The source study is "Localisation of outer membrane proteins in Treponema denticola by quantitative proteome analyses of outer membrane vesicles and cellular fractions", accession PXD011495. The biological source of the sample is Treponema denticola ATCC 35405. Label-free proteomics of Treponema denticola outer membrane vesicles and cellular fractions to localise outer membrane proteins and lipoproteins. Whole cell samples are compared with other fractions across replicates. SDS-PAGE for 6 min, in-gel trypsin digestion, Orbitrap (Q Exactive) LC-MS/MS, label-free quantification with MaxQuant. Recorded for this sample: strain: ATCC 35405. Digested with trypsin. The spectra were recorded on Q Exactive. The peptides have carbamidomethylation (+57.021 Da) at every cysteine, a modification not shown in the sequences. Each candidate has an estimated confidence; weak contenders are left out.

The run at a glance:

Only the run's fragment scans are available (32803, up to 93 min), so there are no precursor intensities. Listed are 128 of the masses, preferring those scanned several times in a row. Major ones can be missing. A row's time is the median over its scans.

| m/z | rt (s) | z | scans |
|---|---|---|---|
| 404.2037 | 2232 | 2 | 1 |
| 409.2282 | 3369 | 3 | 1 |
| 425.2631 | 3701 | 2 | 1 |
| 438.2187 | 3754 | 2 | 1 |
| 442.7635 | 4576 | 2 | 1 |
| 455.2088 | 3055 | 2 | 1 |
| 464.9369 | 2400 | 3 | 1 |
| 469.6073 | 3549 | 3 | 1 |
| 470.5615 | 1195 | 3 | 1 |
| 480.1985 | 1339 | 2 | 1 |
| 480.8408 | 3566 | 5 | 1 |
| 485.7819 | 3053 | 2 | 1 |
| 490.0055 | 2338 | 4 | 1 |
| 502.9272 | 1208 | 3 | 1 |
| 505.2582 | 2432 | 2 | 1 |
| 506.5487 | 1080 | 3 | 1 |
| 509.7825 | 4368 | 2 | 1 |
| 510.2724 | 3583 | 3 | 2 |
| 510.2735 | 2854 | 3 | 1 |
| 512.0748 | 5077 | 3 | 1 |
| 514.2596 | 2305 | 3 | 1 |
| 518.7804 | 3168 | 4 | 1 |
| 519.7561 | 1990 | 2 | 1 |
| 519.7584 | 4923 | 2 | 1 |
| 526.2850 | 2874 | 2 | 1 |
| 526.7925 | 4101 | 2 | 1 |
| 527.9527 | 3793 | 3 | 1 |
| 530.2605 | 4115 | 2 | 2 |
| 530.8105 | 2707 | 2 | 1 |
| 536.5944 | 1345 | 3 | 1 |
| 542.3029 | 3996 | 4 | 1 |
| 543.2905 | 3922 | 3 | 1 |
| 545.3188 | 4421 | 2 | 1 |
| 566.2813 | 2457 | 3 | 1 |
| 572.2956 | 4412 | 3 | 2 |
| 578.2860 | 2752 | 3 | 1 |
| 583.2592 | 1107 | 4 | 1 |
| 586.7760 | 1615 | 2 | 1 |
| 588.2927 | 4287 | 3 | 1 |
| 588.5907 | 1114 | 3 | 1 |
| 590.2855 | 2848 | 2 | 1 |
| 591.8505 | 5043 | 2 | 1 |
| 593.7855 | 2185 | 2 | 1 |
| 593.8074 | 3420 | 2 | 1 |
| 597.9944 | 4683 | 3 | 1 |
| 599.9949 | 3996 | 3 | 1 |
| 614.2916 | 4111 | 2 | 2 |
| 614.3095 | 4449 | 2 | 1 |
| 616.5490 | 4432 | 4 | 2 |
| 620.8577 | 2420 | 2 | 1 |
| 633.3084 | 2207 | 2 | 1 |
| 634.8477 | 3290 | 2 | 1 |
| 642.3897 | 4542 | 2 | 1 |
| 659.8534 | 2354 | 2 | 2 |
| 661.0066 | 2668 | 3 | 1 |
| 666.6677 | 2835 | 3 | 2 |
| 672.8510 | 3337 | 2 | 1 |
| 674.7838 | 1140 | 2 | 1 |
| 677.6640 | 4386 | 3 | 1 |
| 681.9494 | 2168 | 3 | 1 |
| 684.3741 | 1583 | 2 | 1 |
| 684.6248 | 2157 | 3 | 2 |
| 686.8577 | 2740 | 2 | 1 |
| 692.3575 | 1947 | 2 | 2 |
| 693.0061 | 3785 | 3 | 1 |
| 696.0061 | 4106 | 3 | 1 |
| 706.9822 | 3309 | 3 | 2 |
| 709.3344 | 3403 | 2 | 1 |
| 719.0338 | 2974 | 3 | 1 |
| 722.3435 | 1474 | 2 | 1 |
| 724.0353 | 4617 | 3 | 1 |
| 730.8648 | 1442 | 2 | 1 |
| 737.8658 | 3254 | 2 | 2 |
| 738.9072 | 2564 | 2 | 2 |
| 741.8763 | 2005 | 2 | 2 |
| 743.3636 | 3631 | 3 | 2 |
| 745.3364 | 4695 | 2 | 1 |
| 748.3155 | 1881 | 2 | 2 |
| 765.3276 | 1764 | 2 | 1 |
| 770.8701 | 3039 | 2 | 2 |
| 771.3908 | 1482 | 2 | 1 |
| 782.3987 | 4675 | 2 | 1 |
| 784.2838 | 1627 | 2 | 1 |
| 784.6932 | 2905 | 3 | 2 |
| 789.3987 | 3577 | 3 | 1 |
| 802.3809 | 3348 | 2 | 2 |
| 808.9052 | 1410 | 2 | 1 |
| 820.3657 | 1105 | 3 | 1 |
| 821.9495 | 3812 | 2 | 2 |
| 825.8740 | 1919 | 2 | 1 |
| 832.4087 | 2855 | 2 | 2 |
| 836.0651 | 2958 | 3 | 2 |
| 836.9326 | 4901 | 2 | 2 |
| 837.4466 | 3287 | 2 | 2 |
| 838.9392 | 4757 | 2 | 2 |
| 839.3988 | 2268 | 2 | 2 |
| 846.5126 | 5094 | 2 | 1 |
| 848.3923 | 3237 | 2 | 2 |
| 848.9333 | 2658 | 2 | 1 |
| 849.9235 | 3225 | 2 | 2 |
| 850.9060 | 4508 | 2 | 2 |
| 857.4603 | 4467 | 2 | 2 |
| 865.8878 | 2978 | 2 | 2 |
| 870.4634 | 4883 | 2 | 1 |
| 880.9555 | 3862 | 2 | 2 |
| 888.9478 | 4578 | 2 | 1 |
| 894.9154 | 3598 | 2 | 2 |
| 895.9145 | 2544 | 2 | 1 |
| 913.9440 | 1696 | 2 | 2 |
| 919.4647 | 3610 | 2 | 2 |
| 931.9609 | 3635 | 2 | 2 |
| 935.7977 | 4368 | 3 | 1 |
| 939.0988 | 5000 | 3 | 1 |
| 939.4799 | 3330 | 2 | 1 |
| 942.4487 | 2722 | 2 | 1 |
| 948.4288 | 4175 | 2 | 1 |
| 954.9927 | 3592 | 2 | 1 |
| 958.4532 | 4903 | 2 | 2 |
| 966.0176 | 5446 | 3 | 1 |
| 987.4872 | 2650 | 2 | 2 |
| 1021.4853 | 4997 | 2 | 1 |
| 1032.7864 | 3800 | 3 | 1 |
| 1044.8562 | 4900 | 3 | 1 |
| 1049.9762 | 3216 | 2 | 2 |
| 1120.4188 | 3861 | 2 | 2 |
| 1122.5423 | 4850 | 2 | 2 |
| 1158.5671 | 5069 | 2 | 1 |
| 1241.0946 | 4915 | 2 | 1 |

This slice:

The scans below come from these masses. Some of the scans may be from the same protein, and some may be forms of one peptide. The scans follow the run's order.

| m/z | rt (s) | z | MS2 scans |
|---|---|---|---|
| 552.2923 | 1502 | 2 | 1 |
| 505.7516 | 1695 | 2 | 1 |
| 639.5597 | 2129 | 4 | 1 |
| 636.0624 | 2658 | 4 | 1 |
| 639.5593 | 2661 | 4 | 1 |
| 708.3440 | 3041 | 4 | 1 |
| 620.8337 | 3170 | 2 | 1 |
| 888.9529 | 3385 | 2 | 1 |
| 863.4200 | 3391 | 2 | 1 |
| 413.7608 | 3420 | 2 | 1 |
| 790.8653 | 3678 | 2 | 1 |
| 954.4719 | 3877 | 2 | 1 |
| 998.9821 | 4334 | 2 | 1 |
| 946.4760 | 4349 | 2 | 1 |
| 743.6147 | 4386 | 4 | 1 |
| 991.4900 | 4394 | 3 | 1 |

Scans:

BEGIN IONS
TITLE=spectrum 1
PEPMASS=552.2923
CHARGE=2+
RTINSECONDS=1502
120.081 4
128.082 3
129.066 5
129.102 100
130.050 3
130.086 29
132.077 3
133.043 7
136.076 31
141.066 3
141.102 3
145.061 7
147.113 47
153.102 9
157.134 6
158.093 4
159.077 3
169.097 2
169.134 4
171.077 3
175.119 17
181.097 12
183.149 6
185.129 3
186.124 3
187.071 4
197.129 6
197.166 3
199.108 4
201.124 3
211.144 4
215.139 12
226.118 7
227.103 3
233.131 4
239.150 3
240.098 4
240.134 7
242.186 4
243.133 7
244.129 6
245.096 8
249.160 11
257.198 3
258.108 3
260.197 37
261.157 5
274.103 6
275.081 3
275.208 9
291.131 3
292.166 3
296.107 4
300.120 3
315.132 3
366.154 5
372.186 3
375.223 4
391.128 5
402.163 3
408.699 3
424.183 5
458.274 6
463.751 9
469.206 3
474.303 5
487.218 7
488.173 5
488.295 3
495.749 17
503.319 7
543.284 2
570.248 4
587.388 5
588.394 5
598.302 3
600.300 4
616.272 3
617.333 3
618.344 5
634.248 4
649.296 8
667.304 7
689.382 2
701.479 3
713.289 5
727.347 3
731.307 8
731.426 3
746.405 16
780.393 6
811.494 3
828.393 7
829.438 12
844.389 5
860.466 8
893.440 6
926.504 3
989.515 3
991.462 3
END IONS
What each peak is: 147.113 y1 +K, 260.197 y2 +I, 375.223 y3 +D, 503.319 y4 +K, 618.344 y5 +D, 689.382 y6 +A, 746.405 y7 +G, 893.440 y8 +M(ox), 495.749 y9²⁺ +P, 211.144 b2 +IP, 844.389 b8, 129.102 y1-H2O, 130.086 y1-NH3, 242.186 y2-H2O, 829.438 y8-CH4SO, 463.751 y9-CH4SO²⁺, 780.393 b8-CH4SO, 183.149 a2, 543.284 p-H2O²⁺, 372.186 int GADK, 391.128 int M(ox)GAD, 616.272 int PM(ox)GADK
Hits:
1. IPM(ox)GADKDIK (99%)

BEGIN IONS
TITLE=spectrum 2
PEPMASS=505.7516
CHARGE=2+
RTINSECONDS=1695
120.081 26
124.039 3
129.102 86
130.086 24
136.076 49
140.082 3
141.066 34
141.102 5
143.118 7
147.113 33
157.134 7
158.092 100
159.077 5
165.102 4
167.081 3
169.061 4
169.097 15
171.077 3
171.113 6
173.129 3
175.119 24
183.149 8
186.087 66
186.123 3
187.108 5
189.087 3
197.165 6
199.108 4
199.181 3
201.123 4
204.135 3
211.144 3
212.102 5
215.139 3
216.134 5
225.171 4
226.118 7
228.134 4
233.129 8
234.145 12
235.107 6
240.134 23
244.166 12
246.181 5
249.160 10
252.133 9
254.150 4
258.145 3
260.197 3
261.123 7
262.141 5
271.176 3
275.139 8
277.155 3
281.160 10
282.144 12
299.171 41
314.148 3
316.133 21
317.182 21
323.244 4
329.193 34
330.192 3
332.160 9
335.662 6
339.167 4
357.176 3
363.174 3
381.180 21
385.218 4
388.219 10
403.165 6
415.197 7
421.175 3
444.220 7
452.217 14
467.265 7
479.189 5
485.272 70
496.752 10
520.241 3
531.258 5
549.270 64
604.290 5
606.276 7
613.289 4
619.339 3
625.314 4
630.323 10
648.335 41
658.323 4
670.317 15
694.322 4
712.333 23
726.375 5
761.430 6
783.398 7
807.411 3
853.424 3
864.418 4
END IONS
What each peak is: 147.113 y1 +K, 234.145 y2 +S, 381.180 y3 +M(ox), 452.217 y4 +A, 549.270 y5 +P, 275.139 y5²⁺, 712.333 y6 +Y, 186.087 b2 +NA, 299.171 b3 +I, 630.323 b6 +YPA, 129.102 y1-H2O, 130.086 y1-NH3, 216.134 y2-H2O, 317.182 y3-CH4SO, 363.174 y3-H2O, 388.219 y4-CH4SO, 485.272 y5-CH4SO, 531.258 y5-H2O, 648.335 y6-CH4SO, 694.322 y6-H2O, 807.411 y7-H2O, 169.061 b2-NH3, 281.160 b3-H2O, 282.144 b3-NH3, 444.220 b4-H2O, 158.092 a2, 271.176 a3, 496.752 p-H2O²⁺, 141.102 int PA-CO, 169.097 int PA, 233.129 int YP-CO, 249.160 int IY-CO, 261.123 int YP, 277.155 int IY, 316.133 int PAM(ox), 332.160 int YPA, 403.165 int PAM(ox)S, 136.076 immonium Y
Hits:
1. NAIYPAM(ox)SK (99%)

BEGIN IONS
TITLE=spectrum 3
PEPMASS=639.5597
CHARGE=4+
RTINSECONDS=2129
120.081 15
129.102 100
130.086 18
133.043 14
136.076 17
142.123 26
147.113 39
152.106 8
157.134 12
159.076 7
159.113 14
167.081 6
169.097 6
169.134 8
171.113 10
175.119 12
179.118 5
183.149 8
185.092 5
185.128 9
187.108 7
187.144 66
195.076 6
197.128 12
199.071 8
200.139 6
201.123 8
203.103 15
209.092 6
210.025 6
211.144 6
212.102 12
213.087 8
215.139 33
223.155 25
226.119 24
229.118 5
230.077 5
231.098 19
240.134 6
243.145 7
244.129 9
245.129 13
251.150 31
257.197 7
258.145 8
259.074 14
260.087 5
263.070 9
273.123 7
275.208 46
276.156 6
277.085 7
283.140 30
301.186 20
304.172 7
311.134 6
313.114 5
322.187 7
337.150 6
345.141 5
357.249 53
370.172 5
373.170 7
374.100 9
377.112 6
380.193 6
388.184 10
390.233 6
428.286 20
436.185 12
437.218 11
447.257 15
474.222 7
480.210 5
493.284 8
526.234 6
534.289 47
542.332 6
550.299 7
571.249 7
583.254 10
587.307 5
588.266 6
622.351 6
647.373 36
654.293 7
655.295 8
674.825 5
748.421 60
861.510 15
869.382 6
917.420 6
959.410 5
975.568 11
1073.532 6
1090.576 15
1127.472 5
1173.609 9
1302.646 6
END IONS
What each peak is: 147.113 y1 +K, 275.208 y2 +K, 390.233 y3 +D, 447.257 y4 +G, 534.289 y5 +S, 647.373 y6 +L, 748.421 y7 +T, 861.510 y8 +L, 1090.576 y10 +DN, 215.139 b2 +IT, 129.102 y1-H2O, 130.086 y1-NH3, 257.197 y2-H2O, 187.108 y3-NH3²⁺, 1173.609 y11-CH4SO, 1302.646 y12-CH4SO, 674.825 y12-H2O²⁺, 197.128 b2-H2O, 187.144 a2, 240.134 int LSG-H2O, 258.145 int LSG, 260.087 int SGD, 345.141 int TEN, 373.170 int LSGD, 377.112 int M(ox)DN, 388.184 int SGDK
Hits:
1. ITENKDGTGSSVEM(ox)DNLTLSGDKK (90%)

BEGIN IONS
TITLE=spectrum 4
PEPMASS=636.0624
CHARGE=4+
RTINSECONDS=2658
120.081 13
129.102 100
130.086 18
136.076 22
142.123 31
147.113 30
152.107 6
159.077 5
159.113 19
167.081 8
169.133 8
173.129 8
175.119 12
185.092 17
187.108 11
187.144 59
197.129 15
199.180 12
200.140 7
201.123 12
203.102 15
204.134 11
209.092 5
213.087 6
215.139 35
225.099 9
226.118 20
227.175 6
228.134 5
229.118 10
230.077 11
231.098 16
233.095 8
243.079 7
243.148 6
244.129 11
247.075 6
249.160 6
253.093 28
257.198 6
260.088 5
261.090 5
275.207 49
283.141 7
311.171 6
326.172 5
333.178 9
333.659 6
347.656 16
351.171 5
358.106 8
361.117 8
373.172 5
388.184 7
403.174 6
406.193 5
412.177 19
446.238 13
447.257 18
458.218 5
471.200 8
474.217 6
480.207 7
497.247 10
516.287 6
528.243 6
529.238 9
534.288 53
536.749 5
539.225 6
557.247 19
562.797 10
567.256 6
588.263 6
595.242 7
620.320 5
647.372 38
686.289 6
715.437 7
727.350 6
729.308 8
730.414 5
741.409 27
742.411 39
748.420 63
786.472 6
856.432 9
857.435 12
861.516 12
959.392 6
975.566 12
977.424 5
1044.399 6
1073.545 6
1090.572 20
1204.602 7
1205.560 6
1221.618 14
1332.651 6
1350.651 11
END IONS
What each peak is: 147.113 y1 +K, 275.207 y2 +K, 447.257 y4 +GD, 534.288 y5 +S, 647.372 y6 +L, 748.420 y7 +T, 861.516 y8 +L, 1090.572 y10 +DN, 1221.618 y11 +M, 1350.651 y12 +E, 215.139 b2 +IT, 458.218 b4 +EN, 351.171 b6²⁺ +KD, 129.102 y1-H2O, 130.086 y1-NH3, 257.198 y2-H2O, 187.108 y3-NH3²⁺, 730.414 y7-H2O, 1073.545 y10-NH3, 1204.602 y11-NH3, 1332.651 y12-H2O, 197.129 b2-H2O, 326.172 b3-H2O, 536.749 b11-H2O²⁺, 187.144 a2, 260.088 int SGD, 361.117 int MDN, 373.172 int LSGD, 388.184 int SGDK
Hits:
1. ITENKDGTGSSVEMDNLTLSGDKK via the M+2 peak (99%)

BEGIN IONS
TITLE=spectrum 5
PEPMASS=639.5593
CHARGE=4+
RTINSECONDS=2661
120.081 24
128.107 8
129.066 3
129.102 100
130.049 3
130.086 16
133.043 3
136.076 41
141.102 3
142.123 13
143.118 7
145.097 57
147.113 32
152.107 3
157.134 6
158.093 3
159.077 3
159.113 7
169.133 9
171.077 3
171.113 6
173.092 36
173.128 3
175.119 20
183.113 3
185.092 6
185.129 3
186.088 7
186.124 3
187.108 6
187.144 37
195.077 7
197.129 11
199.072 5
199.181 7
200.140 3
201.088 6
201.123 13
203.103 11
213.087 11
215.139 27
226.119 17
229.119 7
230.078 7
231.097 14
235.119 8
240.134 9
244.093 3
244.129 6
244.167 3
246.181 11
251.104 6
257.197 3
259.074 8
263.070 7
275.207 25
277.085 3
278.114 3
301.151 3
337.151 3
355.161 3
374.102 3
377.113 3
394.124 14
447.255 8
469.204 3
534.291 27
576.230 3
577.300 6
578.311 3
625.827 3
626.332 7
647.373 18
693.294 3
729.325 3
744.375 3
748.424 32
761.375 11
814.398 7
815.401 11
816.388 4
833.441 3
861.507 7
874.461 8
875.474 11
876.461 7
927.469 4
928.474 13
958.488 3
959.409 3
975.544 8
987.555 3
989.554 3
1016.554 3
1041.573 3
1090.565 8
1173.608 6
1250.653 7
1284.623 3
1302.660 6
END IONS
Same precursor as scan 3, but 9 min later. Shared peaks include scan 3's y1, y2, y4, y5, y6, y7, y8 and y10.
What each peak is: 147.113 y1 +K, 275.207 y2 +K, 447.255 y4 +GD, 534.291 y5 +S, 647.373 y6 +L, 748.424 y7 +T, 861.507 y8 +L, 975.544 y9 +N, 1090.565 y10 +D, 215.139 b2 +IT, 129.102 y1-H2O, 130.086 y1-NH3, 257.197 y2-H2O, 187.108 y3-NH3²⁺, 1173.608 y11-CH4SO, 1302.660 y12-CH4SO, 197.129 b2-H2O, 187.144 a2, 301.151 int KDG, 377.113 int M(ox)DN
Hits:
1. ITENKDGTGSSVEM(ox)DNLTLSGDKK (90%)

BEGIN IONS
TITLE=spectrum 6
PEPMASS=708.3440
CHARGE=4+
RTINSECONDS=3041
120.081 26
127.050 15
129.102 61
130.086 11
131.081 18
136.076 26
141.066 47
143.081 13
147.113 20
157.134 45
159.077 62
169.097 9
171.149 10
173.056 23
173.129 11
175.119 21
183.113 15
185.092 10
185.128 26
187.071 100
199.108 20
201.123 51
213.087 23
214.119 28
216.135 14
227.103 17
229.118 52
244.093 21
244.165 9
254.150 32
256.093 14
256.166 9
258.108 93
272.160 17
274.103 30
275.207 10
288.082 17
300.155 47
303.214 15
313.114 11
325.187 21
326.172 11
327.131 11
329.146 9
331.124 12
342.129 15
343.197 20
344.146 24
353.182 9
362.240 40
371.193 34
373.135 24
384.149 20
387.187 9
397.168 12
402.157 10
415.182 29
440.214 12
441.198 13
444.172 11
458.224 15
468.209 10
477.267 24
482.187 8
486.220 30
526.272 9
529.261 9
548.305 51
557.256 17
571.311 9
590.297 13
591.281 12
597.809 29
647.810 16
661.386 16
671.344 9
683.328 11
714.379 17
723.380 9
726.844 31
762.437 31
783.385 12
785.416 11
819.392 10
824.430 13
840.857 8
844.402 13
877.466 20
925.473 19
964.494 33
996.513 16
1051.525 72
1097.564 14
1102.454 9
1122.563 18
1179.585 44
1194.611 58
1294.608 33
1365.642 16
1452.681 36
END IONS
What each peak is: none made
Hits: no confident match

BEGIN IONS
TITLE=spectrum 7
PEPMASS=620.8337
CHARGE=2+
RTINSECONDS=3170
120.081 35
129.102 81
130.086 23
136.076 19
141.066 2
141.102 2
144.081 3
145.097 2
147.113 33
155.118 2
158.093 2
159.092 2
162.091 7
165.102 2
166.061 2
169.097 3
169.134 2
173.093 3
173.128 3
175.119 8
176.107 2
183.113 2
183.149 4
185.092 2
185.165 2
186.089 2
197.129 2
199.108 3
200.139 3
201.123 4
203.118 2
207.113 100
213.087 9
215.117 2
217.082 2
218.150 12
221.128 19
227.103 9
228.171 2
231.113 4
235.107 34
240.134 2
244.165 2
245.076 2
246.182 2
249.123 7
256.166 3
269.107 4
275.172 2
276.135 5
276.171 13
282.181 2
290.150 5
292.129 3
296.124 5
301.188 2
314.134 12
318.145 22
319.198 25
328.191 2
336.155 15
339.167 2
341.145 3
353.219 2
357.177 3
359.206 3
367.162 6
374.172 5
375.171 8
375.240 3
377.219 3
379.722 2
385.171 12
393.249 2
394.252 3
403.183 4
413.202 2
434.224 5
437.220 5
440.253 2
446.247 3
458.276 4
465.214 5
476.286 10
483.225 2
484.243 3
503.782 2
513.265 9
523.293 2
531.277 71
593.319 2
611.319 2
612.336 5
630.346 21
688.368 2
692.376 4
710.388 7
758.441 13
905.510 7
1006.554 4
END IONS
What each peak is: 147.113 y1 +K, 218.150 y2 +A, 319.198 y3 +T, 434.224 y4 +D, 531.277 y5 +P, 630.346 y6 +V, 758.441 y7 +K, 379.722 y7²⁺, 905.510 y8 +F, 1006.554 y9 +T, 503.782 y9²⁺, 235.107 b2 +SF, 336.155 b3 +T, 483.225 b4 +F, 611.319 b5 +K, 710.388 b6 +V, 129.102 y1-H2O, 130.086 y1-NH3, 200.139 y2-H2O, 201.123 y2-NH3, 301.188 y3-H2O, 513.265 y5-H2O, 612.336 y6-H2O, 318.145 b3-H2O, 465.214 b4-H2O, 692.376 b6-H2O, 207.113 a2, 145.097 int TA-CO, 169.134 int VP-CO, 173.093 int TA, 185.092 int PD-CO, 197.129 int VP, 213.087 int PD, 217.082 int DT, 221.128 int FT-CO, 228.171 int KV, 231.113 int FT-H2O, 249.123 int FT, 276.171 int FK, 296.124 int PDT-H2O, 314.134 int PDT, 359.206 int TFK-H2O, 375.240 int FKV, 377.219 int TFK, 385.171 int PDTA, 413.202 int VPDT, 440.253 int KVPD, 476.286 int TFKV, 120.081 immonium F
Hits:
1. SFTFKVPDTAK (99%)

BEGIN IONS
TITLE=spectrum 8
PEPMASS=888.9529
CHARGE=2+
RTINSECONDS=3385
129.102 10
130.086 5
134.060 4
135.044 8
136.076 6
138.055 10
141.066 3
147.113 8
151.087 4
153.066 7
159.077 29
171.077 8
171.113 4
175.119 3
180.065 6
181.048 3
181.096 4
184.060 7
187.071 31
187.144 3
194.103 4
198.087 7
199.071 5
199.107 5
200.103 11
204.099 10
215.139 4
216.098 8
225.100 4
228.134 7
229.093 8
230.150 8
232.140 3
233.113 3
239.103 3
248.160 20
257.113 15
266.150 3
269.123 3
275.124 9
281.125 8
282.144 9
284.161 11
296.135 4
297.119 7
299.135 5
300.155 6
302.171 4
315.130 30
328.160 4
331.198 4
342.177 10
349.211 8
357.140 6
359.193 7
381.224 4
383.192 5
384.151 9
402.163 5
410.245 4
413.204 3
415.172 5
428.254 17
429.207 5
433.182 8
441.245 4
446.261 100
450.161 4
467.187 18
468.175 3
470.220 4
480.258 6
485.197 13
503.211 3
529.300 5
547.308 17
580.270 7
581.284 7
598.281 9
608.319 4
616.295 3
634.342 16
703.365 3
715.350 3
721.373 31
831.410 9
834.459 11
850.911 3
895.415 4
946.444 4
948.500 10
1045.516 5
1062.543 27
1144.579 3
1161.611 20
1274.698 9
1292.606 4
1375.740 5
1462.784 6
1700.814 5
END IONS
What each peak is: 147.113 y1 +K, 248.160 y2 +T, 349.211 y3 +T, 446.261 y4 +P, 547.308 y5 +T, 634.342 y6 +S, 721.373 y7 +S, 834.459 y8 +L, 948.500 y9 +N, 1062.543 y10 +N, 1161.611 y11 +V, 1274.698 y12 +L, 1375.740 y13 +T, 1462.784 y14 +S, 187.071 b2 +DA, 315.130 b3 +Q, 402.163 b4 +S, 503.211 b5 +T, 616.295 b6 +L, 129.102 y1-H2O, 130.086 y1-NH3, 230.150 y2-H2O, 331.198 y3-H2O, 428.254 y4-H2O, 529.300 y5-H2O, 703.365 y7-H2O, 1045.516 y10-NH3, 1144.579 y11-NH3, 297.119 b3-H2O, 384.151 b4-H2O, 485.197 b5-H2O, 598.281 b6-H2O, 159.077 a2, 171.113 int TP-CO, 181.096 int TP-H2O, 187.144 int TL-CO, 198.087 int QS-H2O, 199.107 int TP, 200.103 int AQ, 215.139 int TL, 216.098 int QS, 228.134 int NL, 229.093 int NN, 282.144 int TPT-H2O, 284.161 int STL-H2O, 300.155 int TPT, 302.171 int STL, 328.160 int VNN, 342.177 int NNL, 429.207 int NNLS, 441.245 int LVNN
Hits:
1. DAQSTLVNNLSSTPTTK (99%)

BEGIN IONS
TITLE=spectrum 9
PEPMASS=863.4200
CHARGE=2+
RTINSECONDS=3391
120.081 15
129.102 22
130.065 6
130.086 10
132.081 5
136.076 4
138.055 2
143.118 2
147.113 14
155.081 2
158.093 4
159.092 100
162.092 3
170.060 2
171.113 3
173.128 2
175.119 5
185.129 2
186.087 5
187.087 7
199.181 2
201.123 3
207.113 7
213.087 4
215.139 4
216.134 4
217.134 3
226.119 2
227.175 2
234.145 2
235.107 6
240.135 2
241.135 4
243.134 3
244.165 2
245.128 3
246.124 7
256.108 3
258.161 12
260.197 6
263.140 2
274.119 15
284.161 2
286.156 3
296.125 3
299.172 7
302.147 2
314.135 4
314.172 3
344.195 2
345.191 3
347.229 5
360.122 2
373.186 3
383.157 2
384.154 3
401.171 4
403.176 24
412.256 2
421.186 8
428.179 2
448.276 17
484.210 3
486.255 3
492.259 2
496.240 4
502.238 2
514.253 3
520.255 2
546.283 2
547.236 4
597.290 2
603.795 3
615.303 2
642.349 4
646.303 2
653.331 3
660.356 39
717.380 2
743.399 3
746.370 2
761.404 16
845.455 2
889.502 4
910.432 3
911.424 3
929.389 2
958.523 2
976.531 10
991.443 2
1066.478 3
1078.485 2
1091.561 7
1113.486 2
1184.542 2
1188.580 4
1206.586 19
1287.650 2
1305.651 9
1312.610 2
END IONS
What each peak is: 147.113 y1 +K, 260.197 y2 +L, 347.229 y3 +S, 448.276 y4 +T, 660.356 y6 +PD, 761.404 y7 +T, 889.502 y8 +K, 976.531 y9 +S, 1091.561 y10 +D, 546.283 y10²⁺, 1206.586 y11 +D, 603.795 y11²⁺, 1305.651 y12 +V, 653.331 y12²⁺, 746.370 y13²⁺ +W, 235.107 b2 +FS, 421.186 b3 +W, 520.255 b4 +V, 1066.478 b9, 129.102 y1-H2O, 130.086 y1-NH3, 642.349 y6-H2O, 743.399 y7-H2O, 958.523 y9-H2O, 1188.580 y11-H2O, 1287.650 y12-H2O, 403.176 b3-H2O, 207.113 a2, 492.259 a4, 173.128 int SL-CO, 201.123 int SL, 213.087 int PD, 216.134 int SK, 246.124 int SW-CO, 256.108 int SW-H2O, 258.161 int WV-CO, 274.119 int SW, 286.156 int WV, 296.125 int TPD-H2O, 314.135 int TPD, 373.186 int SWV, 514.253 int PDTSL, 120.081 immonium F, 159.092 immonium W
Hits:
1. FSWVDDSKTPDTSLK (99%)

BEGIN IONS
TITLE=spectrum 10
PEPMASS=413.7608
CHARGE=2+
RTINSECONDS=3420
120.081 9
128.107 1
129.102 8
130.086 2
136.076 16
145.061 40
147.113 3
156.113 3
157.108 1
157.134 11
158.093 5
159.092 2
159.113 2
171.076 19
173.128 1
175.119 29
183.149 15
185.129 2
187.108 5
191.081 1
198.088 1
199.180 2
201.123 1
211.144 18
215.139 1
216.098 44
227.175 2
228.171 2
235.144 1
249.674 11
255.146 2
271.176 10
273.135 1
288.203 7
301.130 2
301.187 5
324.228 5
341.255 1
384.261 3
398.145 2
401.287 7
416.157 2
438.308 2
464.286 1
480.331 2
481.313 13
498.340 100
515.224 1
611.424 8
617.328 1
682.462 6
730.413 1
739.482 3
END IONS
What each peak is: 175.119 y1 +R, 288.203 y2 +L, 401.287 y3 +L, 498.340 y4 +P, 249.674 y4²⁺, 611.424 y5 +I, 682.462 y6 +A, 739.482 y7 +G, 145.061 b2 +SG, 216.098 b3 +A, 157.108 y1-H2O, 158.093 y1-NH3, 271.176 y2-NH3, 384.261 y3-NH3, 480.331 y4-H2O, 481.313 y4-NH3, 198.088 b3-H2O, 157.134 int AI-CO, 183.149 int IP-CO, 185.129 int AI, 199.180 int LL-CO, 211.144 int IP, 227.175 int LL, 324.228 int IPL
Hits:
1. SGAIPLLR (99%)

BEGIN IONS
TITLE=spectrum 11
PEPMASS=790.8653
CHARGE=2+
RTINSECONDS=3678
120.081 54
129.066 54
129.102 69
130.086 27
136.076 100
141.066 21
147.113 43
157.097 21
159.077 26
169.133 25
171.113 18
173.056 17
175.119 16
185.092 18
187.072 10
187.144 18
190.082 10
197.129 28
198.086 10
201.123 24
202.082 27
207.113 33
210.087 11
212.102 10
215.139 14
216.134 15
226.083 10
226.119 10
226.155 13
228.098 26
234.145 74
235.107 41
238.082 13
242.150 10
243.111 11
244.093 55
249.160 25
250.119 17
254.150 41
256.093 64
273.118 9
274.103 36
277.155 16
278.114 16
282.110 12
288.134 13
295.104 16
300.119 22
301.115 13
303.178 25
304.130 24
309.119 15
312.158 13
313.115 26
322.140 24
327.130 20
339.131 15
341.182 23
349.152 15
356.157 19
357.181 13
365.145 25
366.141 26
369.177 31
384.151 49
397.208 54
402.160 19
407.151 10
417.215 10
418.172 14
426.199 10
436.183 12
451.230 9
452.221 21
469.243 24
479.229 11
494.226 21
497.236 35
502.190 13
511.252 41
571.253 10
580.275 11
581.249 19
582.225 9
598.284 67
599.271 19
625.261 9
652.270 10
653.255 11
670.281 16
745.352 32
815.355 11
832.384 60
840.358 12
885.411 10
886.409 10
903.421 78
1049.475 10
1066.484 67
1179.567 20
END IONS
What each peak is: 147.113 y1 +K, 234.145 y2 +S, 397.208 y3 +Y, 511.252 y4 +N, 598.284 y5 +S, 745.352 y6 +F, 832.384 y7 +S, 903.421 y8 +A, 1066.484 y9 +Y, 1179.567 y10 +L, 129.066 b2 +GA, 244.093 b3 +D, 301.115 b4 +G, 402.160 b5 +T, 129.102 y1-H2O, 130.086 y1-NH3, 216.134 y2-H2O, 494.226 y4-NH3, 580.275 y5-H2O, 815.355 y7-NH3, 885.411 y8-H2O, 226.083 b3-H2O, 384.151 b5-H2O, 497.236 b6-H2O, 273.118 a4, 141.066 int GT-H2O, 159.077 int GT, 173.056 int DG, 187.072 int AD, 187.144 int TL-CO, 197.129 int TL-H2O, 202.082 int SN, 207.113 int YA-CO, 215.139 int TL, 235.107 int YA, 249.160 int LY-CO, 250.119 int NY-CO, 256.093 int DGT-H2O, 274.103 int DGT, 277.155 int LY, 278.114 int NY, 304.130 int YAS-H2O, 322.140 int YAS, 349.152 int FSN, 365.145 int SNY, 436.183 int SFSN, 120.081 immonium F, 136.076 immonium Y, 886.409 y8-H2O isotope
Hits:
1. GADGTLYASFSNYSK (99%)

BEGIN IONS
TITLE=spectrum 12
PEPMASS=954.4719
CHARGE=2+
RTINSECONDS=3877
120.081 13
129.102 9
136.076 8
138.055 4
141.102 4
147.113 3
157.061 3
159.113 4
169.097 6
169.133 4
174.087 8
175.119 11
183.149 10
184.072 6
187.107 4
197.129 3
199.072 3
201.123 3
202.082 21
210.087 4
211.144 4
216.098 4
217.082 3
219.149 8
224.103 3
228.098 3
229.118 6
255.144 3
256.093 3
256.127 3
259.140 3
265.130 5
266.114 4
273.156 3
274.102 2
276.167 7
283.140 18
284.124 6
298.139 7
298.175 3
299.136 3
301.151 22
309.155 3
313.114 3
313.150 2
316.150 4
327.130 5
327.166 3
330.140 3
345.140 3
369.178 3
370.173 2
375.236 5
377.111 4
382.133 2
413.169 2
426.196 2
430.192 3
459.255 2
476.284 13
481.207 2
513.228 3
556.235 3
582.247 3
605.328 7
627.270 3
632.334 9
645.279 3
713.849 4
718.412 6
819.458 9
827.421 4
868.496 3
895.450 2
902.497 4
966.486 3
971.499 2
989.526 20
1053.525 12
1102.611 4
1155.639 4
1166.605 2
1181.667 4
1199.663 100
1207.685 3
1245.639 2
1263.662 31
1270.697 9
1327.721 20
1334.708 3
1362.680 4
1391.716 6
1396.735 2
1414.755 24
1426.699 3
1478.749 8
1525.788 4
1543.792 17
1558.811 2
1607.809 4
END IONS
What each peak is: 175.119 y1 +R, 276.167 y2 +T, 375.236 y3 +V, 476.284 y4 +T, 605.328 y5 +E, 718.412 y6 +L, 819.458 y7 +T, 966.486 y8 +M(ox), 1053.525 y9 +S, 1166.605 y10 +I, 1263.662 y11 +P, 632.334 y11²⁺, 1334.708 y12 +A, 1391.716 y13 +G, 1478.749 y14 +S, 1607.809 y15 +E, 202.082 b2 +NS, 301.151 b3 +V, 430.192 b4 +E, 645.279 b7 +SGA, 259.140 y2-NH3, 459.255 y4-NH3, 902.497 y8-CH4SO, 989.526 y9-CH4SO, 1102.611 y10-CH4SO, 1199.663 y11-CH4SO, 1245.639 y11-H2O, 1270.697 y12-CH4SO, 1327.721 y13-CH4SO, 1414.755 y14-CH4SO, 1543.792 y15-CH4SO, 184.072 b2-H2O, 283.140 b3-H2O, 284.124 b3-NH3, 413.169 b4-NH3, 556.235 b6-H2O, 627.270 b7-H2O, 174.087 a2, 273.156 a3, 216.098 int SGA, 256.093 int ESG-H2O, 274.102 int ESG, 298.139 int SVE-H2O, 298.175 int PIS, 313.150 int SGAP, 316.150 int SVE, 345.140 int ESGA
Hits:
1. NSVESGAPISM(ox)TLETVTR (99%)

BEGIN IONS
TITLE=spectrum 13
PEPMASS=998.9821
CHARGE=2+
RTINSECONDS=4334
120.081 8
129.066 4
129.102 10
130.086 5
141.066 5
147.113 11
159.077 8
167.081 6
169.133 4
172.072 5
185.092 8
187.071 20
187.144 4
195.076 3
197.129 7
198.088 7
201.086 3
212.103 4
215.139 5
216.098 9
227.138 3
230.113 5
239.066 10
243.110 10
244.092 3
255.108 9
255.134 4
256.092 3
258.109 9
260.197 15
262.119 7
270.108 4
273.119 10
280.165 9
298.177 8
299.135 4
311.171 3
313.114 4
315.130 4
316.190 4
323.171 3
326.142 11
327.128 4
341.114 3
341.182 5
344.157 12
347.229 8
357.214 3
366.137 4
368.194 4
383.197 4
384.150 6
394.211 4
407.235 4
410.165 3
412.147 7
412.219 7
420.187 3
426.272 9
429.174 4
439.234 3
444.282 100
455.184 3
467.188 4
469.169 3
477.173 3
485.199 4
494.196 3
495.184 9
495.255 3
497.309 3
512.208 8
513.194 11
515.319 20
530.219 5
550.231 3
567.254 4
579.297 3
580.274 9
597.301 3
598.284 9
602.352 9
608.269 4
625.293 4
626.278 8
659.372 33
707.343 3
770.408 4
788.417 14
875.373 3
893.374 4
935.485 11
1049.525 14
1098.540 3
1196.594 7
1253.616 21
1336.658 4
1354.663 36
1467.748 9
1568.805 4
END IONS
What each peak is: 147.113 y1 +K, 260.197 y2 +L, 347.229 y3 +S, 444.282 y4 +P, 515.319 y5 +A, 602.352 y6 +S, 659.372 y7 +G, 788.417 y8 +E, 935.485 y9 +F, 1049.525 y10 +N, 1196.594 y11 +F, 1253.616 y12 +G, 1354.663 y13 +T, 1467.748 y14 +I, 1568.805 y15 +T, 187.071 b2 +GE, 258.109 b3 +A, 315.130 b4 +G, 429.174 b5 +N, 530.219 b6 +T, 129.102 y1-H2O, 130.086 y1-NH3, 426.272 y4-H2O, 497.309 y5-H2O, 770.408 y8-H2O, 1336.658 y13-H2O, 412.147 b5-NH3, 512.208 b6-H2O, 513.194 b6-NH3, 625.293 b7-H2O, 626.278 b7-NH3, 159.077 a2, 230.113 a3, 129.066 int AG, 167.081 int PS-H2O, 172.072 int GN, 185.092 int PS, 187.144 int TI-CO, 197.129 int TI-H2O, 198.088 int NT-H2O, 201.086 int EA, 215.139 int TI, 216.098 int NT, 243.110 int AGN, 255.108 int GNT-H2O, 262.119 int FN, 273.119 int GNT, 280.165 int PSL-H2O, 298.177 int PSL, 316.190 int TIT, 344.157 int AGNT, 420.187 int TGFN, 120.081 immonium F
Hits:
1. GEAGNTITGFNFEGSAPSLK (99%)

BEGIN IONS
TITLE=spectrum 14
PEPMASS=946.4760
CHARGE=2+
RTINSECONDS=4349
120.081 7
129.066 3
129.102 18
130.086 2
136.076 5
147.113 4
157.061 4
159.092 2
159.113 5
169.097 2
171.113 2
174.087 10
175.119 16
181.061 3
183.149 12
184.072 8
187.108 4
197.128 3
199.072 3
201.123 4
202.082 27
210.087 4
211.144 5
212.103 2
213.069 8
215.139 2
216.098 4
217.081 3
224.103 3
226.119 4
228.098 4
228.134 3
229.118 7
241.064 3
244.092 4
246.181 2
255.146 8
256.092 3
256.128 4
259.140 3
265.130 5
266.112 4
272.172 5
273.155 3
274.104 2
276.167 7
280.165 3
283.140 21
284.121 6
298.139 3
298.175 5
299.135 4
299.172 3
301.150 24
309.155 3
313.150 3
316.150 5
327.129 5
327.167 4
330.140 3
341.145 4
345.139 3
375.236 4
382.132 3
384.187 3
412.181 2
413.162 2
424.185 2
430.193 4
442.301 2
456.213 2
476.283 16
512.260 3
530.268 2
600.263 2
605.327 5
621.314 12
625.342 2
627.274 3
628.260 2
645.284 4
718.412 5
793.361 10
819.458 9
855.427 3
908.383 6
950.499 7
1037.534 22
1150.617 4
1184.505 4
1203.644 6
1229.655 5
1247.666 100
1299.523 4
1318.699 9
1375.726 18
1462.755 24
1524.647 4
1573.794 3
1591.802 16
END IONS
Against scan 12, this peptide measures about 15.99 Da lighter. Recurring here: scan 12's b7, y1, y2, y3, y4, y5, y6 and y7. Shifted by that mass: that scan's y8 to 950.499, y9 to 1037.534, y10 to 1150.617, y11 to 1247.666, y12 to 1318.699.
What each peak is: 175.119 y1 +R, 276.167 y2 +T, 375.236 y3 +V, 476.283 y4 +T, 605.327 y5 +E, 718.412 y6 +L, 819.458 y7 +T, 950.499 y8 +M, 1037.534 y9 +S, 1150.617 y10 +I, 1247.666 y11 +P, 1318.699 y12 +A, 1375.726 y13 +G, 1462.755 y14 +S, 1591.802 y15 +E, 202.082 b2 +NS, 301.150 b3 +V, 430.193 b4 +E, 645.284 b7 +SGA, 855.427 b9 +PI, 259.140 y2-NH3, 1229.655 y11-H2O, 1573.794 y15-H2O, 184.072 b2-H2O, 283.140 b3-H2O, 284.121 b3-NH3, 412.181 b4-H2O, 413.162 b4-NH3, 627.274 b7-H2O, 628.260 b7-NH3, 174.087 a2, 273.155 a3, 129.066 int GA, 159.113 int SV-CO, 169.097 int AP, 183.149 int PI-CO, 187.108 int SV, 197.128 int TL-H2O, 199.072 int ES-H2O, 201.123 int IS, 211.144 int PI, 215.139 int TL, 216.098 int SGA, 217.081 int ES, 226.119 int GAP, 229.118 int VE, 256.092 int ESG-H2O, 274.104 int ESG, 280.165 int PIS-H2O, 298.139 int SVE-H2O, 298.175 int PIS, 313.150 int SGAP, 316.150 int SVE, 345.139 int ESGA, 530.268 int PISMT
Hits:
1. NSVESGAPISMTLETVTR (99%)

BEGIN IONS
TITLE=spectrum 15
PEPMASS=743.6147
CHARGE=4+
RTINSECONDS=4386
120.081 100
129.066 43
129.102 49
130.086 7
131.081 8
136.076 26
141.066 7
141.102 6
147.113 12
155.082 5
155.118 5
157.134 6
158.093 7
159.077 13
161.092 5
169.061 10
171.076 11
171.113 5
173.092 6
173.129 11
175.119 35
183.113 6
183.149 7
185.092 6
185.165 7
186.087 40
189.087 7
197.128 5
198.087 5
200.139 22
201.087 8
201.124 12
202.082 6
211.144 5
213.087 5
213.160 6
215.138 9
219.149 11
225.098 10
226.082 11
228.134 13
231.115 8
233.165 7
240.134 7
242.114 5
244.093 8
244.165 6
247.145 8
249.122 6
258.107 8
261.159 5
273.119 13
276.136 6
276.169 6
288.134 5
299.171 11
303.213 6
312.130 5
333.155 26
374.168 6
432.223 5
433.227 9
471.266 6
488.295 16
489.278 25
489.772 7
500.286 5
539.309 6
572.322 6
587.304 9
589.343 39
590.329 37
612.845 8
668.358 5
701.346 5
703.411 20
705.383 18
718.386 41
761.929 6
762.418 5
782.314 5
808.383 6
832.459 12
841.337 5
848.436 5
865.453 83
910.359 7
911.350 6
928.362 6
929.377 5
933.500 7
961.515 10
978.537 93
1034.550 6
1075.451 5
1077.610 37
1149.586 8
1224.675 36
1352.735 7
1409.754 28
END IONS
What each peak is: 175.119 y1 +R, 303.213 y2 +K, 488.295 y4 +GQ, 589.343 y5 +T, 718.386 y6 +E, 240.134 y6³⁺, 865.453 y7 +F, 433.227 y7²⁺, 978.537 y8 +L, 489.772 y8²⁺, 1077.610 y9 +V, 539.309 y9²⁺, 1224.675 y10 +F, 612.845 y10²⁺, 1352.735 y11 +Q, 1409.754 y12 +G, 705.383 y12²⁺, 761.929 y13²⁺ +I, 129.066 b2 +GA, 258.107 b3 +E, 841.337 b9, 928.362 b10 +S, 1075.451 b11 +F, 158.093 y1-NH3, 471.266 y4-NH3, 572.322 y5-NH3, 701.346 y6-NH3, 848.436 y7-NH3, 961.515 y8-NH3, 668.358 y11-NH3²⁺, 910.359 b10-H2O, 911.350 b10-NH3, 131.081 int SA-CO, 141.066 int SA-H2O, 159.077 int SA, 161.092 int TS-CO, 171.076 int TS-H2O, 171.113 int IG, 173.092 int AE-CO, 185.165 int VL-CO, 186.087 int AN, 189.087 int TS, 200.139 int NI-CO, 201.087 int AE, 202.082 int NS, 213.160 int VL, 219.149 int FV-CO, 225.098 int SH, 226.082 int EN-H2O, 228.134 int NI, 231.115 int FT-H2O, 233.165 int LF-CO, 244.093 int EN, 247.145 int FV, 249.122 int FT, 261.159 int LF, 273.119 int NSA, 276.136 int QF, 299.171 int ANI, 312.130 int SHS, 333.155 int GQF, 374.168 int TSAN, 432.223 int GQFV, 120.081 immonium F
Hits:
1. GAENSASHSSFTSANIGQFVLFETGQKR via the M+1 peak (98%)

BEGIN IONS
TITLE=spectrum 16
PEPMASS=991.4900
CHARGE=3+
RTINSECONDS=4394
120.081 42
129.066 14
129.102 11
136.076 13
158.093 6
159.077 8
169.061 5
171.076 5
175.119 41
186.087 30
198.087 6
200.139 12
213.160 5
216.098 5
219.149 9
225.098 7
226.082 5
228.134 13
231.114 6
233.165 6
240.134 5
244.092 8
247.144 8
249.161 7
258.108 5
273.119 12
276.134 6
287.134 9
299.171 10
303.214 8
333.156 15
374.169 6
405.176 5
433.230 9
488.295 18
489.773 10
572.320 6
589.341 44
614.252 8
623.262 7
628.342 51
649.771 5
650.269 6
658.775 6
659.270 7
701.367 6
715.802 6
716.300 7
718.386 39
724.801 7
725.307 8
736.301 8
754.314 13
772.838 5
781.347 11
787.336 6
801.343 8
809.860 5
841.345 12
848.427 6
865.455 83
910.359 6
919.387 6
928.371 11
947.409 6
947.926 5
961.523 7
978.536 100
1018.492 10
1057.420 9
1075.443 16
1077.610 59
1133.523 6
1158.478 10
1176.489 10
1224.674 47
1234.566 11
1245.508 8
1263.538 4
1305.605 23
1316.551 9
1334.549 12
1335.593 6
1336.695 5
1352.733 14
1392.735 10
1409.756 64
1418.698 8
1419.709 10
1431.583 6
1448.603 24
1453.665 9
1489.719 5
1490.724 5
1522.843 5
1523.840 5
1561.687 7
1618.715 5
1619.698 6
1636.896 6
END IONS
What each peak is: 175.119 y1 +R, 303.214 y2 +K, 488.295 y4 +GQ, 589.341 y5 +T, 718.386 y6 +E, 865.455 y7 +F, 433.230 y7²⁺, 978.536 y8 +L, 489.773 y8²⁺, 1077.610 y9 +V, 1224.674 y10 +F, 1352.733 y11 +Q, 1409.756 y12 +G, 1522.843 y13 +I, 1636.896 y14 +N, 129.066 b2 +GA, 258.108 b3 +E, 754.314 b8, 841.345 b9 +S, 928.371 b10 +S, 1075.443 b11 +F, 1176.489 b12 +T, 1263.538 b13 +S, 1334.549 b14 +A, 1448.603 b15 +N, 724.801 b15²⁺, 1561.687 b16 +I, 781.347 b16²⁺, 1618.715 b17 +G, 809.860 b17²⁺, 158.093 y1-NH3, 572.320 y5-NH3, 848.427 y7-NH3, 1392.735 y12-NH3, 736.301 b8-H2O, 910.359 b10-H2O, 1158.478 b12-H2O, 1245.508 b13-H2O, 623.262 b13-H2O²⁺, 1316.551 b14-H2O, 658.775 b14-H2O²⁺, 659.270 b14-NH3²⁺, 1431.583 b15-NH3, 715.802 b15-H2O²⁺, 716.300 b15-NH3²⁺, 772.838 b16-NH3²⁺, 801.343 b17-NH3²⁺, 159.077 int SA, 186.087 int AN, 200.139 int NI-CO, 213.160 int VL, 216.098 int EN-CO, 219.149 int FV-CO, 225.098 int SH, 226.082 int EN-H2O, 228.134 int NI, 244.092 int EN, 247.144 int FV, 273.119 int NSA, 276.134 int QF, 287.134 int TGQ, 299.171 int ANI, 333.156 int GQF, 374.169 int TSAN, 120.081 immonium F, 725.307 b15²⁺ isotope, 1523.840 y13 isotope
Hits:
1. GAENSASHSSFTSANIGQFVLFETGQKR via the M+2 peak (99%)

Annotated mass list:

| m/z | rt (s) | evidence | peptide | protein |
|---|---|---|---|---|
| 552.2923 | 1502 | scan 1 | IPM(ox)GADKDIK | Uncharacterized protein (Q73J68) |
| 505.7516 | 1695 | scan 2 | NAIYPAM(ox)SK | Uncharacterized protein (Q73J68) |
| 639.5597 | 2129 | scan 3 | ITENKDGTGSSVEM(ox)DNLTLSGDKK | Uncharacterized protein (Q73J68) |
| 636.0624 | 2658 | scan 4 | ITENKDGTGSSVEMDNLTLSGDKK via the M+2 peak | Uncharacterized protein (Q73J68) |
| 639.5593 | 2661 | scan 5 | ITENKDGTGSSVEM(ox)DNLTLSGDKK | Uncharacterized protein (Q73J68) |
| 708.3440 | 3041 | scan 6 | no label | - |
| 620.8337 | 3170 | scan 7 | SFTFKVPDTAK | Uncharacterized protein (Q73J68) |
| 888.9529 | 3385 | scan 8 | DAQSTLVNNLSSTPTTK | Uncharacterized protein (Q73J68) |
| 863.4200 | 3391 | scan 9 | FSWVDDSKTPDTSLK | Uncharacterized protein (Q73J68) |
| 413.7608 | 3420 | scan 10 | SGAIPLLR | Uncharacterized protein (Q73J68) |
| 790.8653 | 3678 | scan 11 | GADGTLYASFSNYSK | Uncharacterized protein (Q73J68) |
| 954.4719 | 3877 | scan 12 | NSVESGAPISM(ox)TLETVTR | Uncharacterized protein (Q73J68) |
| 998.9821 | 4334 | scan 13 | GEAGNTITGFNFEGSAPSLK | Uncharacterized protein (Q73J68) |
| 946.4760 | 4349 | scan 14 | NSVESGAPISMTLETVTR | Uncharacterized protein (Q73J68) |
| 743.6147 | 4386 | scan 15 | GAENSASHSSFTSANIGQFVLFETGQKR via the M+1 peak | Uncharacterized protein (Q73J68) |
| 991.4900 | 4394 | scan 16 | GAENSASHSSFTSANIGQFVLFETGQKR via the M+2 peak | Uncharacterized protein (Q73J68) |

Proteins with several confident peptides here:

- Scans 1, 2, 3, 4, 5, 7, 8, 9, 10, 11, 12, 13, 14, 15 and 16: 11 peptides of Uncharacterized protein (TDE_2708, Q73J68). These scans cover residues 1420-1429, 1438-1483, 1545-1607, 1665-1688, 1777-1793 and 1839-1853 of its 2120 residues.